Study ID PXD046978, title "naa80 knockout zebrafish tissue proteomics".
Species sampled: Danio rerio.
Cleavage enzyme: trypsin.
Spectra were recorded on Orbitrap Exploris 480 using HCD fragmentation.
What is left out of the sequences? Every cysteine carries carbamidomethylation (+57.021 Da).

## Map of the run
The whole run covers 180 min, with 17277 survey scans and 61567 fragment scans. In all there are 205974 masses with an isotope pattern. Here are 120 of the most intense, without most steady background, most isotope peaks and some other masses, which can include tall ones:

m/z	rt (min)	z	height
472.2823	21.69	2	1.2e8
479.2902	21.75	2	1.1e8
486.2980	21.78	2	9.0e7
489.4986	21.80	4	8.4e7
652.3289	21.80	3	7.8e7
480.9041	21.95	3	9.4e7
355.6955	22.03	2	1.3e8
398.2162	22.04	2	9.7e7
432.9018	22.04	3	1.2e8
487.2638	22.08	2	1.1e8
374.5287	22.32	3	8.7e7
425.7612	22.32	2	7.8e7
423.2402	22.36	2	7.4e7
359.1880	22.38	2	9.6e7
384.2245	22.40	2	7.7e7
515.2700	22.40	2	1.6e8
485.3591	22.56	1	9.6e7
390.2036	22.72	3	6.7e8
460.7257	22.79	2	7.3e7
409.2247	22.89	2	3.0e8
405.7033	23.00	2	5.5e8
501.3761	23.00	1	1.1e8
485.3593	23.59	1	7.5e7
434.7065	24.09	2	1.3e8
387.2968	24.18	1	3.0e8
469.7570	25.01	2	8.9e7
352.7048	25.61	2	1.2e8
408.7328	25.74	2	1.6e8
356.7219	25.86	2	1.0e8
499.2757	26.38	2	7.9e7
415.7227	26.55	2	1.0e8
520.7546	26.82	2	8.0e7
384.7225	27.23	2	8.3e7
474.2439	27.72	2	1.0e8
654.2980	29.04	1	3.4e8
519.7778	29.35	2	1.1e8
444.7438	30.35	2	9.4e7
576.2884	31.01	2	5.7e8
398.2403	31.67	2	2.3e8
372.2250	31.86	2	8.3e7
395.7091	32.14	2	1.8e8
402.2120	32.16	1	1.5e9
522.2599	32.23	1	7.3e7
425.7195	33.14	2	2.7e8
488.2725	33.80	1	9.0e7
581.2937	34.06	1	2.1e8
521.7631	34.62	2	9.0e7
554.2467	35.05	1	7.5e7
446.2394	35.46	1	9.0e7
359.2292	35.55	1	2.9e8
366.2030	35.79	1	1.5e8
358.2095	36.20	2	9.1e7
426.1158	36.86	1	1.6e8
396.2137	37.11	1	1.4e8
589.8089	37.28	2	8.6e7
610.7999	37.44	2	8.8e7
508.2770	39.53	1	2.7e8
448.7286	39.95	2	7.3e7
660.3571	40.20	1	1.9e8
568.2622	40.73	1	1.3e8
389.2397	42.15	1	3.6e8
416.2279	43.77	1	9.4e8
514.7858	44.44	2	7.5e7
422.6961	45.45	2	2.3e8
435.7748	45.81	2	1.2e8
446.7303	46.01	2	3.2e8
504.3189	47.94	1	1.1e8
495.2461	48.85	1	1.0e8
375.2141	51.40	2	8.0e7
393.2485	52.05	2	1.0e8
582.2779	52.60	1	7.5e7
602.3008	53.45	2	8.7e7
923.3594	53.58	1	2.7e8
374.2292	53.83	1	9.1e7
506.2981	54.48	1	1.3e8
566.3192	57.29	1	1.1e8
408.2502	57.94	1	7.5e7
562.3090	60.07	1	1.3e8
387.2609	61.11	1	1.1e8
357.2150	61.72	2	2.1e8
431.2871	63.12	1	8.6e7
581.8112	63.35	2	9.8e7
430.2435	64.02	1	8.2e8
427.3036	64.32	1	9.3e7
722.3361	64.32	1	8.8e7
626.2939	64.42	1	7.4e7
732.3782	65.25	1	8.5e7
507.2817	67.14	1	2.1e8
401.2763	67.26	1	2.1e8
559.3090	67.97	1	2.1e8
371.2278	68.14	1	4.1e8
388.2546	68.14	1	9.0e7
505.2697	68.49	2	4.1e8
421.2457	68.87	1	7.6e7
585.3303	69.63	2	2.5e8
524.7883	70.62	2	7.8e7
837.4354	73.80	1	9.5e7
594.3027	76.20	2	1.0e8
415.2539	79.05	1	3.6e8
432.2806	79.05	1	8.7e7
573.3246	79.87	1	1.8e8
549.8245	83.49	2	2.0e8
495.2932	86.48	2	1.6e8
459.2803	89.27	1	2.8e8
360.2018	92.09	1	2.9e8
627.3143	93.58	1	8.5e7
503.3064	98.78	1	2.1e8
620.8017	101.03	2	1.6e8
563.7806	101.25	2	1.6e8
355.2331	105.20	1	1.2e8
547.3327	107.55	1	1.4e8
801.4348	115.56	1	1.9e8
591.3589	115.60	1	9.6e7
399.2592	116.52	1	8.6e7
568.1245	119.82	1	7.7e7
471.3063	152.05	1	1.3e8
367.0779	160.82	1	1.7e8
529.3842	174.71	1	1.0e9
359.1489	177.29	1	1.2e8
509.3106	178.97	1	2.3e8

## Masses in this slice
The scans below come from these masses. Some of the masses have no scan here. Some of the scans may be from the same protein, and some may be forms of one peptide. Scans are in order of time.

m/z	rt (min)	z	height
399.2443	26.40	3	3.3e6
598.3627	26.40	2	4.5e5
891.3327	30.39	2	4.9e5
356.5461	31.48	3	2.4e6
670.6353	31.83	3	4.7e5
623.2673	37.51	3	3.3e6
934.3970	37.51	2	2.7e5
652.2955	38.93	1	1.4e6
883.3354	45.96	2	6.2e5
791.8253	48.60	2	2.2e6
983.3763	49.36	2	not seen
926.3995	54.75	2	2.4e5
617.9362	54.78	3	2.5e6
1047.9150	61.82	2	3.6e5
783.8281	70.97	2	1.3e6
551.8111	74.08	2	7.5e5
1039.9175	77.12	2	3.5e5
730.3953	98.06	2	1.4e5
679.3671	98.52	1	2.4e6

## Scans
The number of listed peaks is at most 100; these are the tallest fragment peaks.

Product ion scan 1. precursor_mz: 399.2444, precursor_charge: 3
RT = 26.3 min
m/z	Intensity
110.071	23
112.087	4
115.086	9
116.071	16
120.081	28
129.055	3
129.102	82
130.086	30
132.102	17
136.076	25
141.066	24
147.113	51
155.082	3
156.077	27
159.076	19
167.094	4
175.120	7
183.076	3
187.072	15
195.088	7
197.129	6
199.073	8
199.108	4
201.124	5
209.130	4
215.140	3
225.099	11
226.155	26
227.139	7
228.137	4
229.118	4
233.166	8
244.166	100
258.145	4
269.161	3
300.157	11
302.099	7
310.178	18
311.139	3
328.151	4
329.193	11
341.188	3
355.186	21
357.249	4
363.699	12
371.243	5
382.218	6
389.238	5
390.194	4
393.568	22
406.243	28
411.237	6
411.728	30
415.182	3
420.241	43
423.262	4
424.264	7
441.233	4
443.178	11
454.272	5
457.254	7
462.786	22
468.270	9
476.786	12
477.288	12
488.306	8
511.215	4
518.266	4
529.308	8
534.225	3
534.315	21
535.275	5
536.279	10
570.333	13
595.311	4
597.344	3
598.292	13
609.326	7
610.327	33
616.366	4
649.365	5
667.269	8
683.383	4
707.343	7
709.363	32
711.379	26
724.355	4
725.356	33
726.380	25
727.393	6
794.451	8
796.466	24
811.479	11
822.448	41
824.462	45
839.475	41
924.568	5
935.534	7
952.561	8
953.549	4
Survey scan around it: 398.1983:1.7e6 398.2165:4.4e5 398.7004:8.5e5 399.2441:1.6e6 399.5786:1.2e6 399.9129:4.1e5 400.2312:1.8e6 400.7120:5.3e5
Interpretation: KNRPTELIPK
ID confidence: confident, 99%
Marked peaks: R-NH3 immonium = 112.087, y1-H2O = 129.102, y1-NH3 = 130.086, y1 = 147.113, y2-H2O = 226.155, y2-NH3 = 227.139, y2 = 244.166, int. PTE = 328.151, b6-NH3^2 = 355.186, y3 = 357.249, b6^2 = 363.699, b3-NH3 = 382.218, prec-NH3^3 = 393.568, b7-H2O^2 = 411.237, b7-NH3^2 = 411.728, b7^2 = 420.241, int. PTEL = 441.233, b8-NH3^2 = 468.270, b8^2 = 476.786, y8^2 = 477.288, y9^2 = 534.315, b5 = 597.344, b6-NH3 = 709.363, a7 = 811.479, b7-NH3 = 822.448, b7 = 839.475, a8 = 924.568, b8-NH3 = 935.534, b8 = 952.561

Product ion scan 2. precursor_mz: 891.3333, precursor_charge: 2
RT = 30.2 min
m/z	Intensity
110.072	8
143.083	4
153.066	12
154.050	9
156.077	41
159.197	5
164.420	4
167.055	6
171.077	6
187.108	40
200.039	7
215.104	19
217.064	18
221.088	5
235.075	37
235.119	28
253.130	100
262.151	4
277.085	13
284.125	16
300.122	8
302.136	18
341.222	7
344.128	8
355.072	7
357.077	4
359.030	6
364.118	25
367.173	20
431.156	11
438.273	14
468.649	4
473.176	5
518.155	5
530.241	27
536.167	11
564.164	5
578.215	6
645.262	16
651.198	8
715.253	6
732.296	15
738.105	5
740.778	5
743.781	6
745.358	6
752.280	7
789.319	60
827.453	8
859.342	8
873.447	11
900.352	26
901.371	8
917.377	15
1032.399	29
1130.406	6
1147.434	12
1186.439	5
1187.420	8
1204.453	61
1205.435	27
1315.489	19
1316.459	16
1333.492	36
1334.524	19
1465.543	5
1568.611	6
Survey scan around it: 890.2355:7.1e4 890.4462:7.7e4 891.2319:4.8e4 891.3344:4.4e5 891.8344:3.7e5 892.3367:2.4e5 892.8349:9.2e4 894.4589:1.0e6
Interpretation: DVSM[+15.9949]EGDDQGSDYNPH
ID confidence: confident, 99%
Marked peaks: H immonium = 110.072, y1 = 156.077, a2 = 187.108, b2 = 215.104, int. SM[+15.9949]-H2O = 217.064, int. SM[+15.9949] = 235.075, y2-H2O = 235.119, y2 = 253.130, int. M[+15.9949]E = 277.085, b3-H2O = 284.125, b3 = 302.136, int. SM[+15.9949]E = 364.118, y3 = 367.173, b4-H2O = 431.156, y4 = 530.241, b5 = 578.215, y5 = 645.262, y6 = 732.296, y13^2 = 740.778, y7 = 789.319, y8-NH3 = 900.352, y8 = 917.377, y9 = 1032.399, y10-NH3 = 1130.406, y10 = 1147.434, y11-H2O = 1186.439, y11-NH3 = 1187.420, y11 = 1204.453, y12-H2O = 1315.489, y12-NH3 = 1316.459, y12 = 1333.492, b14-CH4SO = 1465.543

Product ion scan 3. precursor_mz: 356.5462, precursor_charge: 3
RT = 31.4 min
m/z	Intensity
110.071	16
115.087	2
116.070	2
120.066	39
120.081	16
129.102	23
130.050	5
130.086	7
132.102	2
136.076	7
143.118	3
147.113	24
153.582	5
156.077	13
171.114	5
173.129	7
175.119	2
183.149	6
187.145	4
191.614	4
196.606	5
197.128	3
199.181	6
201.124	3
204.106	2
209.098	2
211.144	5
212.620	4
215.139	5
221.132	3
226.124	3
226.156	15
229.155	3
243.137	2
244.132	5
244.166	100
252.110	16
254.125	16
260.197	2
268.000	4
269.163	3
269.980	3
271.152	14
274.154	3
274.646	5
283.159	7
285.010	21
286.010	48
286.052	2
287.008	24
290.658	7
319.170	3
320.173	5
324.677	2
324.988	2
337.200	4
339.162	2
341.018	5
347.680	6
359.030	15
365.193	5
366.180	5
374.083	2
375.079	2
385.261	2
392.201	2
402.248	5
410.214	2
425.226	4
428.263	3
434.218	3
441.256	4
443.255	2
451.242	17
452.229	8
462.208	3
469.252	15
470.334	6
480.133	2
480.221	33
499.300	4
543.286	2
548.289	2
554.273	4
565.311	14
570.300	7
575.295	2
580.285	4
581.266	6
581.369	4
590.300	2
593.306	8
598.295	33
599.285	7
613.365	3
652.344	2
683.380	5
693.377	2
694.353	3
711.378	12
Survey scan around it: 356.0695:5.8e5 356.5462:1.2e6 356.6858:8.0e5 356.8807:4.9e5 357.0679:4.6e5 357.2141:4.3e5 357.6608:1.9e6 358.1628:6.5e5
Compared with scan 1, the neutral mass is about 128.09 Da lighter. The peaks in common include scan 1's y1 and y2. Shifted by that mass: that scan's b5 to 469.252 (b4 here), b7 to 711.378 (b6 here).
Interpretation: NRPTELIPK
ID confidence: probable, 95%
Marked peaks: y1-H2O = 129.102, y1-NH3 = 130.086, y1 = 147.113, b4-H2O^2 = 226.124, y2-H2O = 226.156, y2 = 244.166, b2-NH3 = 254.125, b2 = 271.152, b6-NH3^2 = 347.680, a4 = 441.256, b4-H2O = 451.242, b4-NH3 = 452.229, b4 = 469.252, y4 = 470.334, a5 = 570.300, b5-H2O = 580.285, b5-NH3 = 581.266, y5-H2O = 581.369, b5 = 598.295, a6 = 683.380, b6-NH3 = 694.353, b6 = 711.378

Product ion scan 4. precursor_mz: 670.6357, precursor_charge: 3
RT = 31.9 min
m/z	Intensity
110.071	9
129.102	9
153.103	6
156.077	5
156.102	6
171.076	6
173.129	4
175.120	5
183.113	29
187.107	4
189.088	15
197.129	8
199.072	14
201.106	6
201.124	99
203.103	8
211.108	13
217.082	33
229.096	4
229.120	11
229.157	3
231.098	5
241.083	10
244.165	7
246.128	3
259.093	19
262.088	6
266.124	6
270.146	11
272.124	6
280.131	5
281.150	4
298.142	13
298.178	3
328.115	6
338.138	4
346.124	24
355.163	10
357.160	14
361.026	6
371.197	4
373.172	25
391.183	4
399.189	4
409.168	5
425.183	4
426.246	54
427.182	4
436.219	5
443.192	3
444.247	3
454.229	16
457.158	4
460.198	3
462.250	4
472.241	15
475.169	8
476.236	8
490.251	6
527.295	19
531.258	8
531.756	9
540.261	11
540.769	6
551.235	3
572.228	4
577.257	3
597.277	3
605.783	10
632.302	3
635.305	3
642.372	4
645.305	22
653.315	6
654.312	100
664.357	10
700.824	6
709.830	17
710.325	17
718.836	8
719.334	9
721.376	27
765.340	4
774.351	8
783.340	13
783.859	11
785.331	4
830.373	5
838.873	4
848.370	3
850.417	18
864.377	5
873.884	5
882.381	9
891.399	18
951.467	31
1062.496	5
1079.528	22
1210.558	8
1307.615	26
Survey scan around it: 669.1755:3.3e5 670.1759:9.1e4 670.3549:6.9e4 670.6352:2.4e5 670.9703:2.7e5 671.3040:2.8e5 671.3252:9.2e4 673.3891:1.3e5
Interpretation: EVSEEEPMQTEGHTPGPR
ID confidence: confident, 99%
Marked peaks: H immonium = 110.071, y1 = 175.120, int. VS = 187.107, int. SE-CO = 189.088, int. SE-H2O = 199.072, a2 = 201.124, int. TE-CO = 203.103, b2-H2O = 211.108, int. SE = 217.082, b2 = 229.120, int. TE = 231.098, int. EE-H2O = 241.083, int. EE = 259.093, b3-H2O = 298.142, int. SEE-H2O = 328.115, int. SEE = 346.124, int. PMQ = 357.160, y4 = 426.246, b4-H2O = 427.182, int. SEEE = 475.169, y9^2 = 476.236, y5 = 527.295, y10-H2O^2 = 531.258, y10-NH3^2 = 531.756, y10^2 = 540.261, y11-NH3^2 = 597.277, y11^2 = 605.783, y12-H2O^2 = 645.305, y12^2 = 654.312, y6 = 664.357, y13-H2O^2 = 709.830, y13-NH3^2 = 710.325, y13^2 = 718.836, y13^2 iso1 = 719.334, y7 = 721.376, y14-H2O^2 = 774.351, y15-H2O^2 = 838.873, y8 = 850.417, y16-H2O^2 = 882.381, y16^2 = 891.399, y9 = 951.467, y10-NH3 = 1062.496, y10 = 1079.528, y11 = 1210.558, y12 = 1307.615

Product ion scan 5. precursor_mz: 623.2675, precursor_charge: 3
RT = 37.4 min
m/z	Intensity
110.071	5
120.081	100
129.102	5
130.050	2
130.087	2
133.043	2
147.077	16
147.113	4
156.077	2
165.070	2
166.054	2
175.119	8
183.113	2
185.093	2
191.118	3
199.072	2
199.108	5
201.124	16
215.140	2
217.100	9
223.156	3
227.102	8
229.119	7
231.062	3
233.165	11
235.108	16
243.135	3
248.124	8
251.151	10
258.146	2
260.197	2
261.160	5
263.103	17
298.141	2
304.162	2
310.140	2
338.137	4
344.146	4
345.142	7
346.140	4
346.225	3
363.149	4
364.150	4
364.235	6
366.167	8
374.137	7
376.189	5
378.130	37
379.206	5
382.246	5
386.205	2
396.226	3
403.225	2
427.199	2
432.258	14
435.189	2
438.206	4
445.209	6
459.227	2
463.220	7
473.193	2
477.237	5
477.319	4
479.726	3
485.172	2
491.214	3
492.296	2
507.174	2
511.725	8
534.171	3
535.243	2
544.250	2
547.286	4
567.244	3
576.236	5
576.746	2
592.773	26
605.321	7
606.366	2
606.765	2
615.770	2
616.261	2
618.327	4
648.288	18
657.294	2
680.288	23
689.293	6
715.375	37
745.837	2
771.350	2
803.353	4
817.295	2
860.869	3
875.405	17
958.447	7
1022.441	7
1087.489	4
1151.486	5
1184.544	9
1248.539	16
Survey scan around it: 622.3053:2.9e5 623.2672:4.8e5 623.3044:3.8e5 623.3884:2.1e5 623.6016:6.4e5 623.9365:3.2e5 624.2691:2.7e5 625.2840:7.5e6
Interpretation: FDDIEPEM[+15.9949]CPADKER
ID confidence: confident, 99%
Marked peaks: F immonium = 120.081, C(cam) immonium = 133.043, y1 = 175.119, int. EP-CO = 199.108, int. DI-CO = 201.124, int. IE-CO = 215.140, int. EP = 227.102, int. DI = 229.119, int. DD = 231.062, a2 = 235.108, int. IE = 243.135, int. KE = 258.146, b2 = 263.103, y2 = 304.162, int. DDI = 344.146, int. PEM[+15.9949] = 374.137, b3 = 378.130, y3 = 432.258, y7^2 = 438.206, a4 = 463.220, y8-CH4SO^2 = 479.726, b4 = 491.214, y8^2 = 511.725, int. PEM[+15.9949]C = 534.171, y4 = 547.286, y9-H2O^2 = 567.244, y10-H2O^2 = 615.770, y10-NH3^2 = 616.261, y5 = 618.327, y11-CH4SO^2 = 657.294, y11-H2O^2 = 680.288, y11^2 = 689.293, y6 = 715.375, y12^2 = 745.837, y13-CH4SO^2 = 771.350, y13^2 = 803.353, y14^2 = 860.869, y7 = 875.405, y8-CH4SO = 958.447, y8 = 1022.441, y9-CH4SO = 1087.489, y9 = 1151.486, y10-CH4SO = 1184.544, y10 = 1248.539

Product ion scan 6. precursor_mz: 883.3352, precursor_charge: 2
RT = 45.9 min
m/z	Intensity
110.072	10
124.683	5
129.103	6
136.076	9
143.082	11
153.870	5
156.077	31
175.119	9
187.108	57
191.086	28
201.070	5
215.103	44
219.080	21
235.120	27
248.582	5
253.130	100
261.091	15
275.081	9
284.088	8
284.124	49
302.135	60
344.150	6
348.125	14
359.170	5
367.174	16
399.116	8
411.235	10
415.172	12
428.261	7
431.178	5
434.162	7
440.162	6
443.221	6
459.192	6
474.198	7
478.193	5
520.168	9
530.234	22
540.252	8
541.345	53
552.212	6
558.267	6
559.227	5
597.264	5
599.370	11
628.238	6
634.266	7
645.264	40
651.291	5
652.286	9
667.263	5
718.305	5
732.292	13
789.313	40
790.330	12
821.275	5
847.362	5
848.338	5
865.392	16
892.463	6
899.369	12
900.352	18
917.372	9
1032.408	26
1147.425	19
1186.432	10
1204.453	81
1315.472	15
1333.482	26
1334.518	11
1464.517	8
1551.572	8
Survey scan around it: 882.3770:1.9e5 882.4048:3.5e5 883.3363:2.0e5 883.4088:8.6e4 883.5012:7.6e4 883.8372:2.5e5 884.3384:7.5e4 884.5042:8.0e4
Against scan 2, this peptide measures about 16.00 Da lighter. Recurring here: scan 2's y5, y6, y7, y8, y9, y10, y11 and y12.
Interpretation: DVSMEGDDQGSDYNPH
ID confidence: confident, 99%
Marked peaks: H immonium = 110.072, Y immonium = 136.076, y1 = 156.077, a2 = 187.108, int. SM-CO = 191.086, int. SM-H2O = 201.070, b2 = 215.103, int. SM = 219.080, y2-H2O = 235.120, y2 = 253.130, int. ME = 261.091, b3-H2O = 284.124, b3 = 302.135, int. SME = 348.125, y3 = 367.174, b4-H2O = 415.172, y8^2 = 459.192, y4 = 530.234, y5-NH3 = 628.238, y5 = 645.264, y12^2 = 667.263, y6 = 732.292, y7 = 789.313, y8-H2O = 899.369, y8-NH3 = 900.352, y8 = 917.372, y9 = 1032.408, y10 = 1147.425, y11-H2O = 1186.432, y11 = 1204.453, y12-H2O = 1315.472, y12 = 1333.482, y13 = 1464.517, y14 = 1551.572

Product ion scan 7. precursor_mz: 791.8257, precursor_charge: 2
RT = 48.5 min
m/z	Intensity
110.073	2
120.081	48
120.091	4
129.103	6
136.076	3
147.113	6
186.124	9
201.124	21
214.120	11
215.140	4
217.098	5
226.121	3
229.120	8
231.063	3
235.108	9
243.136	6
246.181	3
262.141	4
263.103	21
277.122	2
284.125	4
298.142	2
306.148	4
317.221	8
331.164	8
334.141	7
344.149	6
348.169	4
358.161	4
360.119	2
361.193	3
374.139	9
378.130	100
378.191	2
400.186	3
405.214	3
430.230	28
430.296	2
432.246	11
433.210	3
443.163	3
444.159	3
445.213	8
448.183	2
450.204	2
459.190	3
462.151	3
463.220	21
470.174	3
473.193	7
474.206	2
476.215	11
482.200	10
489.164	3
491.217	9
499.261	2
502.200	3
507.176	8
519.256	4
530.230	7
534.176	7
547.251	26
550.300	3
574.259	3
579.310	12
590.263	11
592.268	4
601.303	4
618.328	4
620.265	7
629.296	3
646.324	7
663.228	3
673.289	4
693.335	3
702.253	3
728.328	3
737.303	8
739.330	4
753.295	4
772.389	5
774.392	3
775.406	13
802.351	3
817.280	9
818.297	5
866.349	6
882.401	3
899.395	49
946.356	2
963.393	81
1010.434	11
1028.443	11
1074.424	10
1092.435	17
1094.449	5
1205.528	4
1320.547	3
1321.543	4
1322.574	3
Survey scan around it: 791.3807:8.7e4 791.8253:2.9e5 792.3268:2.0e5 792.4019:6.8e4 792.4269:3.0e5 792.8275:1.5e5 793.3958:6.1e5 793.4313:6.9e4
Against scan 5, the neutral mass is about 285.14 Da lighter. Shared peaks include scan 5's b2, b3 and b4. Shifted by that mass: that scan's y3 to 147.113 (y1 here), y4 to 262.141 (y2 here), y6 to 430.230 (y4 here), y7 to 590.263 (y5 here), y8 to 737.303 (y6 here).
Interpretation: FDDIEPEM[+15.9949]CPADK
ID confidence: confident, 99%
Marked peaks: F immonium = 120.081, y1-H2O = 129.103, y1 = 147.113, int. DI-CO = 201.124, int. IE-CO = 215.140, int. DI = 229.120, int. DD = 231.063, a2 = 235.108, int. IE = 243.136, y2 = 262.141, b2 = 263.103, int. PAD = 284.125, int. DDI = 344.149, int. DIE = 358.161, b3-H2O = 360.119, int. PEM[+15.9949] = 374.139, b3 = 378.130, y4 = 430.230, int. CPAD = 444.159, y8-CH4SO^2 = 450.204, a4 = 463.220, y8-H2O^2 = 473.193, y8^2 = 482.200, b4 = 491.217, y5 = 590.263, b5 = 620.265, y6 = 737.303, y7 = 866.349, y8-CH4SO = 899.395, y8-NH3 = 946.356, y8 = 963.393, y9-CH4SO = 1028.443, y9-H2O = 1074.424, y9 = 1092.435, y10 = 1205.528, y11 = 1320.547

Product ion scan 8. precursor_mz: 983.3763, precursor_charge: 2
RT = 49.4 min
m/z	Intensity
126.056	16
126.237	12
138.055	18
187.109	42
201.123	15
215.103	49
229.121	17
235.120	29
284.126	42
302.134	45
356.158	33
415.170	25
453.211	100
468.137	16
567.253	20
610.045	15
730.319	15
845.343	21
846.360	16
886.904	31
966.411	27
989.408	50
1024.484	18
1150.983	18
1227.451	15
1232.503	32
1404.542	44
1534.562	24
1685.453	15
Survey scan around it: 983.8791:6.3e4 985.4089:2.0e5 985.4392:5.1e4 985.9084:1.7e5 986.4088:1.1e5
Compared with scan 6, this peptide measures about 200.08 Da heavier. Recurring here: scan 6's b2 and b3. Moved by the same mass: that scan's y1 to 356.158 (y3 here), y2 to 453.211 (y4 here), y3 to 567.253 (y5 here), y4 to 730.319 (y6 here), y5 to 845.343 (y7 here).
Interpretation: DVSMEGDDQGSDYNPHEA
ID confidence: confident, 99%
Marked peaks: a2 = 187.109, b2 = 215.103, int. PH = 235.120, b3-H2O = 284.126, b3 = 302.134, y3 = 356.158, b4-H2O = 415.170, y4 = 453.211, y5 = 567.253, y6 = 730.319, y7 = 845.343, y9 = 989.408, y11 = 1232.503, y13 = 1404.542

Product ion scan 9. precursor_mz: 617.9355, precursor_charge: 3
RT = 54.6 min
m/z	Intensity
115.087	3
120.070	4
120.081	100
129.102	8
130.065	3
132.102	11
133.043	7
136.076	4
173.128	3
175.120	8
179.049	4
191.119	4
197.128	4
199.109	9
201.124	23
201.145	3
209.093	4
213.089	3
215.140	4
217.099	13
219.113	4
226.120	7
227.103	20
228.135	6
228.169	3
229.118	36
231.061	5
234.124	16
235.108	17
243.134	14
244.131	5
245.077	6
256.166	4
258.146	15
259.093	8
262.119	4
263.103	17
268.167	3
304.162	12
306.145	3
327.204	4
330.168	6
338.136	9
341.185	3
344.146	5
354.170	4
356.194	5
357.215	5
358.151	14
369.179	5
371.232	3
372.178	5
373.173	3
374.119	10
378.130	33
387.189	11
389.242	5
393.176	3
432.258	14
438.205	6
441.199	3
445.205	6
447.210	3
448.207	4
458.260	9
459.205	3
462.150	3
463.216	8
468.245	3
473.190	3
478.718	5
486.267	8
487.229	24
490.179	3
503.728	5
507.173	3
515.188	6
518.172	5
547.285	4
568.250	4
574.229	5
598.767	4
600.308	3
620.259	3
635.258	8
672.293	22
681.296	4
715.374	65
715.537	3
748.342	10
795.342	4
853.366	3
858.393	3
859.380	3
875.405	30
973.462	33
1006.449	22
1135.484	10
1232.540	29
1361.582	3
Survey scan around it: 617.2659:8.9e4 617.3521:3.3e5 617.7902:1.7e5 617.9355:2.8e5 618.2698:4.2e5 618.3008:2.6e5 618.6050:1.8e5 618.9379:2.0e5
Relative to scan 5, the neutral mass is about 16.00 Da lighter. Shared peaks include that scan's b3, y1, y2, y3, y4, y6, y7 and y7^2. Shifted by that mass, divided by the ion's charge: that scan's y8 to 1006.449, y8^2 to 503.728, y9 to 1135.484, y10 to 1232.540, y11^2 to 681.296.
Interpretation: FDDIEPEMCPADKER
ID confidence: confident, 99%
Marked peaks: F immonium = 120.081, C(cam) immonium = 133.043, y1 = 175.120, int. EP-CO = 199.109, int. DI-CO = 201.124, int. EP-H2O = 209.093, int. IE-CO = 215.140, int. EP = 227.103, int. DI = 229.118, int. DD = 231.061, a2 = 235.108, int. IE = 243.134, int. DK = 244.131, int. KE = 258.146, b2 = 263.103, y2 = 304.162, int. DDI = 344.146, int. DKE = 373.173, b3 = 378.130, y3 = 432.258, y7^2 = 438.205, int. DDIE = 473.190, y8^2 = 503.728, int. PEMC = 518.172, y4 = 547.285, y9^2 = 568.250, y5-H2O = 600.308, b5 = 620.259, y11-H2O^2 = 672.293, y11^2 = 681.296, y6 = 715.374, y7 = 875.405, y8 = 1006.449, y9 = 1135.484, y10 = 1232.540, y11 = 1361.582

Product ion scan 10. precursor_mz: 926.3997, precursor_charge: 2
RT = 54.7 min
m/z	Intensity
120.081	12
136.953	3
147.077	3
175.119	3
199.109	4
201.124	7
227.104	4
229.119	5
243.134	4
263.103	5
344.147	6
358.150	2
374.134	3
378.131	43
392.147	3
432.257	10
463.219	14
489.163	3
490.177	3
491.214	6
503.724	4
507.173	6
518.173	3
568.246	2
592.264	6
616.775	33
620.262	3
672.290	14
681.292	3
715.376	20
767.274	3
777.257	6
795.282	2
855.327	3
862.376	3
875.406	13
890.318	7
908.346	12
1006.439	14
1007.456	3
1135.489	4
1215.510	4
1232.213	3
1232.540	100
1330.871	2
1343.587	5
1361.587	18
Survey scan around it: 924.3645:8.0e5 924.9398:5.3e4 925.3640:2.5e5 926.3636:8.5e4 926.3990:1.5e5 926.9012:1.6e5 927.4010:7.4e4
The same neutral mass as scan 9, at another charge and at about the same time. The peaks in common include that scan's y7, y8, y8^2, y9, y9^2, y10, y11 and y11^2.
Interpretation: FDDIEPEMCPADKER
ID confidence: confident, 99%
Marked peaks: F immonium = 120.081, y1 = 175.119, int. EP-CO = 199.109, int. DI-CO = 201.124, int. EP = 227.104, int. DI = 229.119, int. IE = 243.134, b2 = 263.103, int. DDI = 344.147, b3 = 378.131, y3 = 432.257, a4 = 463.219, b4 = 491.214, y8^2 = 503.724, int. PEMC = 518.173, y9^2 = 568.246, a5 = 592.264, y10^2 = 616.775, b5 = 620.262, y11-H2O^2 = 672.290, y11^2 = 681.292, y6 = 715.376, y7 = 875.406, y8 = 1006.439, y9 = 1135.489, y10-NH3 = 1215.510, y10 = 1232.540, y11 = 1361.587

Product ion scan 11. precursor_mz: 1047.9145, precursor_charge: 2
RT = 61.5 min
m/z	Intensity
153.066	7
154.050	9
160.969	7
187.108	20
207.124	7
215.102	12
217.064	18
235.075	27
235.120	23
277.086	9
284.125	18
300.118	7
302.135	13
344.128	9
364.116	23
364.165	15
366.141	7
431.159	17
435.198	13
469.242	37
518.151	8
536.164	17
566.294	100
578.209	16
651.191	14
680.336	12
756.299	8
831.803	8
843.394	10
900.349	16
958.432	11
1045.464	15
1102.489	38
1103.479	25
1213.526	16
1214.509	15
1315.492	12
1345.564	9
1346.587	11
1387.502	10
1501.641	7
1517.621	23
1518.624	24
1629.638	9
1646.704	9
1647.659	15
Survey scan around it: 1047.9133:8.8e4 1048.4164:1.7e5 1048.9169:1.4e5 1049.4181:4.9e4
Relative to scan 2, the neutral mass is about 313.16 Da heavier. Shared peaks include that scan's b2, b3 and b5. Shifted by that mass: scan 2's y1 to 469.242 (y4 here), y2 to 566.294 (y5 here), y3 to 680.336 (y6 here), y4 to 843.394 (y7 here), y5 to 958.432 (y8 here).
Interpretation: DVSM[+15.9949]EGDDQGSDYNPHEAL
ID confidence: confident, 99%
Marked peaks: a2 = 187.108, int. PH-CO = 207.124, b2 = 215.102, int. SM[+15.9949]-H2O = 217.064, int. SM[+15.9949] = 235.075, int. PH = 235.120, int. M[+15.9949]E = 277.086, b3-H2O = 284.125, b3 = 302.135, int. SM[+15.9949]E = 364.116, int. PHE = 364.165, b4-H2O = 431.159, int. PHEA = 435.198, y4 = 469.242, y5 = 566.294, b5 = 578.209, y6 = 680.336, y7 = 843.394, y8 = 958.432, y9 = 1045.464, y10 = 1102.489, y11-NH3 = 1213.526, y12 = 1345.564, y14 = 1517.621, y14 iso1 = 1518.624, y15-NH3 = 1629.638

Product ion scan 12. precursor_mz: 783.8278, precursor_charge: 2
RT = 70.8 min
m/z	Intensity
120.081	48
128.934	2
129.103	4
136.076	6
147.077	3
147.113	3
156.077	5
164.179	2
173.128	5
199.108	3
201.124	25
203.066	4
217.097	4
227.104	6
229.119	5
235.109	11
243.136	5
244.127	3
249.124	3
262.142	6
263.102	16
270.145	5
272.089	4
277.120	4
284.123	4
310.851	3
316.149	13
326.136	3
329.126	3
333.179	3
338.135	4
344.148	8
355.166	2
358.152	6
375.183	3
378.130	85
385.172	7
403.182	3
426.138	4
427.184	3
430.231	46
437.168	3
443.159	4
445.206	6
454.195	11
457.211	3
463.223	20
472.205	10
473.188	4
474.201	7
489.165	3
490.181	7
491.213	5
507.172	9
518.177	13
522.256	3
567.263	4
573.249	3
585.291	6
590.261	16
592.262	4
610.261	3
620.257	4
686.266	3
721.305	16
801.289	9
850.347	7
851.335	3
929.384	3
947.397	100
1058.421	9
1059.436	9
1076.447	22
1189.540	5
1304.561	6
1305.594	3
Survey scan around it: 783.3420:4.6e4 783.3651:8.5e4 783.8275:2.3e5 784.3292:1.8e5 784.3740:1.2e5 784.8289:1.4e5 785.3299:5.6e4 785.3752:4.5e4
Against scan 7, this peptide measures about 16.00 Da lighter. Shared peaks include that scan's b2, b3, b4, b5, y1, y2, y4 and y5. Shifted by that mass, divided by the ion's charge: scan 7's y6 to 721.305, y7 to 850.347, y8 to 947.397, y8^2 to 474.201, y9 to 1076.447.
Interpretation: FDDIEPEMCPADK
ID confidence: confident, 99%
Marked peaks: F immonium = 120.081, y1-H2O = 129.103, y1 = 147.113, int. EP-CO = 199.108, int. DI-CO = 201.124, int. EP = 227.104, int. DI = 229.119, a2 = 235.109, int. IE = 243.136, y2-H2O = 244.127, y2 = 262.142, b2 = 263.102, int. PAD = 284.123, y3-NH3 = 316.149, int. CPA = 329.126, y3 = 333.179, int. DDI = 344.148, b3 = 378.130, y4 = 430.231, a4 = 463.223, int. DDIE = 473.188, y8^2 = 474.201, b4 = 491.213, int. PEMC = 518.177, y5 = 590.261, a5 = 592.262, b5 = 620.257, int. PEMCPA = 686.266, y6 = 721.305, y7 = 850.347, y8-H2O = 929.384, y8 = 947.397, y9-H2O = 1058.421, y9 = 1076.447, y10 = 1189.540, y11 = 1304.561

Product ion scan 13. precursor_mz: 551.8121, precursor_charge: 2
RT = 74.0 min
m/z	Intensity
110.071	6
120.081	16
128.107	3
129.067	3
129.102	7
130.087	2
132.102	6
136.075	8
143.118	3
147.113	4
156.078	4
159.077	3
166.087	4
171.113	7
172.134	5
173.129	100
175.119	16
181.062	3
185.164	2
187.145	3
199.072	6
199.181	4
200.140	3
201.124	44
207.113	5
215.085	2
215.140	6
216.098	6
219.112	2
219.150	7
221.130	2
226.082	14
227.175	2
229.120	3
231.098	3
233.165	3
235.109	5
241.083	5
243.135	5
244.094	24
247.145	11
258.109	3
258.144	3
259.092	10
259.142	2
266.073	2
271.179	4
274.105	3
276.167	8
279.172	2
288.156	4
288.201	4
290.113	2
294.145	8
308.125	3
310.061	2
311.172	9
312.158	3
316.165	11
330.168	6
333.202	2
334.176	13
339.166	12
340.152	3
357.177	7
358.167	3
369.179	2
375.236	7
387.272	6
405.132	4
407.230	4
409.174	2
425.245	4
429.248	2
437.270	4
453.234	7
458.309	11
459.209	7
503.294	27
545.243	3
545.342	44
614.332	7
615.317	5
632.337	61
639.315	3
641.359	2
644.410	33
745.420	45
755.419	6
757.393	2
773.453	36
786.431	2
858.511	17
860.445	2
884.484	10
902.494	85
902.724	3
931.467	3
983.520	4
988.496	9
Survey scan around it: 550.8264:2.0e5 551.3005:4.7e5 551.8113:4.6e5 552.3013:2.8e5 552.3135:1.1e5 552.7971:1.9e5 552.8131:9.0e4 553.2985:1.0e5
Interpretation: SIEEVSAVLR
ID confidence: confident, 99%
Marked peaks: int. AV-CO = 143.118, int. SA = 159.077, int. AV = 171.113, a2 = 173.129, y1 = 175.119, b2 = 201.124, int. IE-CO = 215.140, int. EV = 229.120, int. EE-CO = 231.098, int. EE-H2O = 241.083, int. IE = 243.135, int. VSA = 258.144, int. EE = 259.092, y2-NH3 = 271.179, y2 = 288.201, b3-H2O = 312.158, b3 = 330.168, y3 = 387.272, y4 = 458.309, b4 = 459.209, y5 = 545.342, y6 = 644.410, y7 = 773.453, y8-H2O = 884.484, y8 = 902.494

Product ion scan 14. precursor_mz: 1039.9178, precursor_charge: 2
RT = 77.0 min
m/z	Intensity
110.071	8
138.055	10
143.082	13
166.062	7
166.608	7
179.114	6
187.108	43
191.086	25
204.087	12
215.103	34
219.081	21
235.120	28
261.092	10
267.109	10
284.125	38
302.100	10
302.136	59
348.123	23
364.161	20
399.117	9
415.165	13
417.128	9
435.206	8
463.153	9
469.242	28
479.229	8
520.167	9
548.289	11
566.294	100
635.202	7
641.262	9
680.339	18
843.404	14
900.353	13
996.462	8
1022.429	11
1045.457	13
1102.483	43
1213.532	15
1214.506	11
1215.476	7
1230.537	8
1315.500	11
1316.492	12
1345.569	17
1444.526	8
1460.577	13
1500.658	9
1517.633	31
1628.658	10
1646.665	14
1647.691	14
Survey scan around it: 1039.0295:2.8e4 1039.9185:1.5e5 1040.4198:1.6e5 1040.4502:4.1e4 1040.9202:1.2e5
Compared with scan 11, the neutral mass is about 15.99 Da lighter. Shared peaks include scan 11's y4, y5, y6, y7, y9, y10, y12 and y14.
Interpretation: DVSMEGDDQGSDYNPHEAL
ID confidence: confident, 99%
Marked peaks: H immonium = 110.071, a2 = 187.108, int. SM-CO = 191.086, b2 = 215.103, int. SM = 219.081, int. PH = 235.120, int. ME = 261.092, int. HE = 267.109, b3-H2O = 284.125, int. EGD = 302.100, b3 = 302.136, int. SME = 348.123, int. PHE = 364.161, b4-H2O = 415.165, int. EGDD = 417.128, y4 = 469.242, y5-H2O = 548.289, y5 = 566.294, y6 = 680.339, y7 = 843.404, y9 = 1045.457, y10 = 1102.483, y11 = 1230.537, y12 = 1345.569, y14 = 1517.633, y15-H2O = 1628.658, y15 = 1646.665

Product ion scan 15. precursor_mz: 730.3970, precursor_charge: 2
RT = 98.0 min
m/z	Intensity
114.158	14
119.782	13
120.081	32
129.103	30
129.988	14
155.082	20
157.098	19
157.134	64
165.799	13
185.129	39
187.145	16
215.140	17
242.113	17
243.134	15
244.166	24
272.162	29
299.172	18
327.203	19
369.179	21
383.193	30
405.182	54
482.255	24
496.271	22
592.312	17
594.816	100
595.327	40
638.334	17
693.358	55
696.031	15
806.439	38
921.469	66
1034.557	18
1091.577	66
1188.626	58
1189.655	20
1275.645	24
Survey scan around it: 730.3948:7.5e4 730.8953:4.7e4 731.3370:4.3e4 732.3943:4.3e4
Interpretation: AISPGLDITFSNPK
ID confidence: confident, 99%
Marked peaks: F immonium = 120.081, y1-H2O = 129.103, int. PG = 155.082, a2 = 157.134, b2 = 185.129, int. IT-CO = 187.145, int. IT = 215.140, int. SPG = 242.113, y2 = 244.166, b3 = 272.162, int. PGLD = 383.193, y5 = 592.312, y11^2 = 594.816, y12^2 = 638.334, y6 = 693.358, y7 = 806.439, y8 = 921.469, y9 = 1034.557, y10 = 1091.577, y11 = 1188.626, y12 = 1275.645

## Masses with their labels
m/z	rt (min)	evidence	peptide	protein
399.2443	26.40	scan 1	KNRPTELIPK	ogal
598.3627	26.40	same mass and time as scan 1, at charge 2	KNRPTELIPK	ogal
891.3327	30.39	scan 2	DVSM[+15.9949]EGDDQGSDYNPH	ogal
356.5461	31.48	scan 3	NRPTELIPK	ogal
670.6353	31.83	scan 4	EVSEEEPMQTEGHTPGPR	ogal
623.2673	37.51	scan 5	FDDIEPEM[+15.9949]CPADKER	ogal
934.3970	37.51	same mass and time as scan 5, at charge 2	FDDIEPEM[+15.9949]CPADKER	ogal
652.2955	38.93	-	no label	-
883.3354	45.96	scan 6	DVSMEGDDQGSDYNPH	ogal
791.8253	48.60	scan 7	FDDIEPEM[+15.9949]CPADK	ogal
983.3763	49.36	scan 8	DVSMEGDDQGSDYNPHEA	ogal
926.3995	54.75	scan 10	FDDIEPEMCPADKER	ogal
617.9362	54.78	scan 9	FDDIEPEMCPADKER	ogal
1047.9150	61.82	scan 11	DVSM[+15.9949]EGDDQGSDYNPHEAL	ogal
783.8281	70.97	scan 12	FDDIEPEMCPADK	ogal
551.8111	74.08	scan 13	SIEEVSAVLR	ogal
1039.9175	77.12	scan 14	DVSMEGDDQGSDYNPHEAL	ogal
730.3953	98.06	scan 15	AISPGLDITFSNPK	ogal
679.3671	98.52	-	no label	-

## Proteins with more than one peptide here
- Scans 1, 2, 3, 4, 5, 6, 7, 8, 9, 10, 11, 12, 13, 14 and 15: 10 peptides of Protein O-GlcNAcase (ogal, A0AC58GU75). These scans cover residues 84-97, 121-135, 211-220, 245-254, 288-306 and 332-349 of its 668 residues.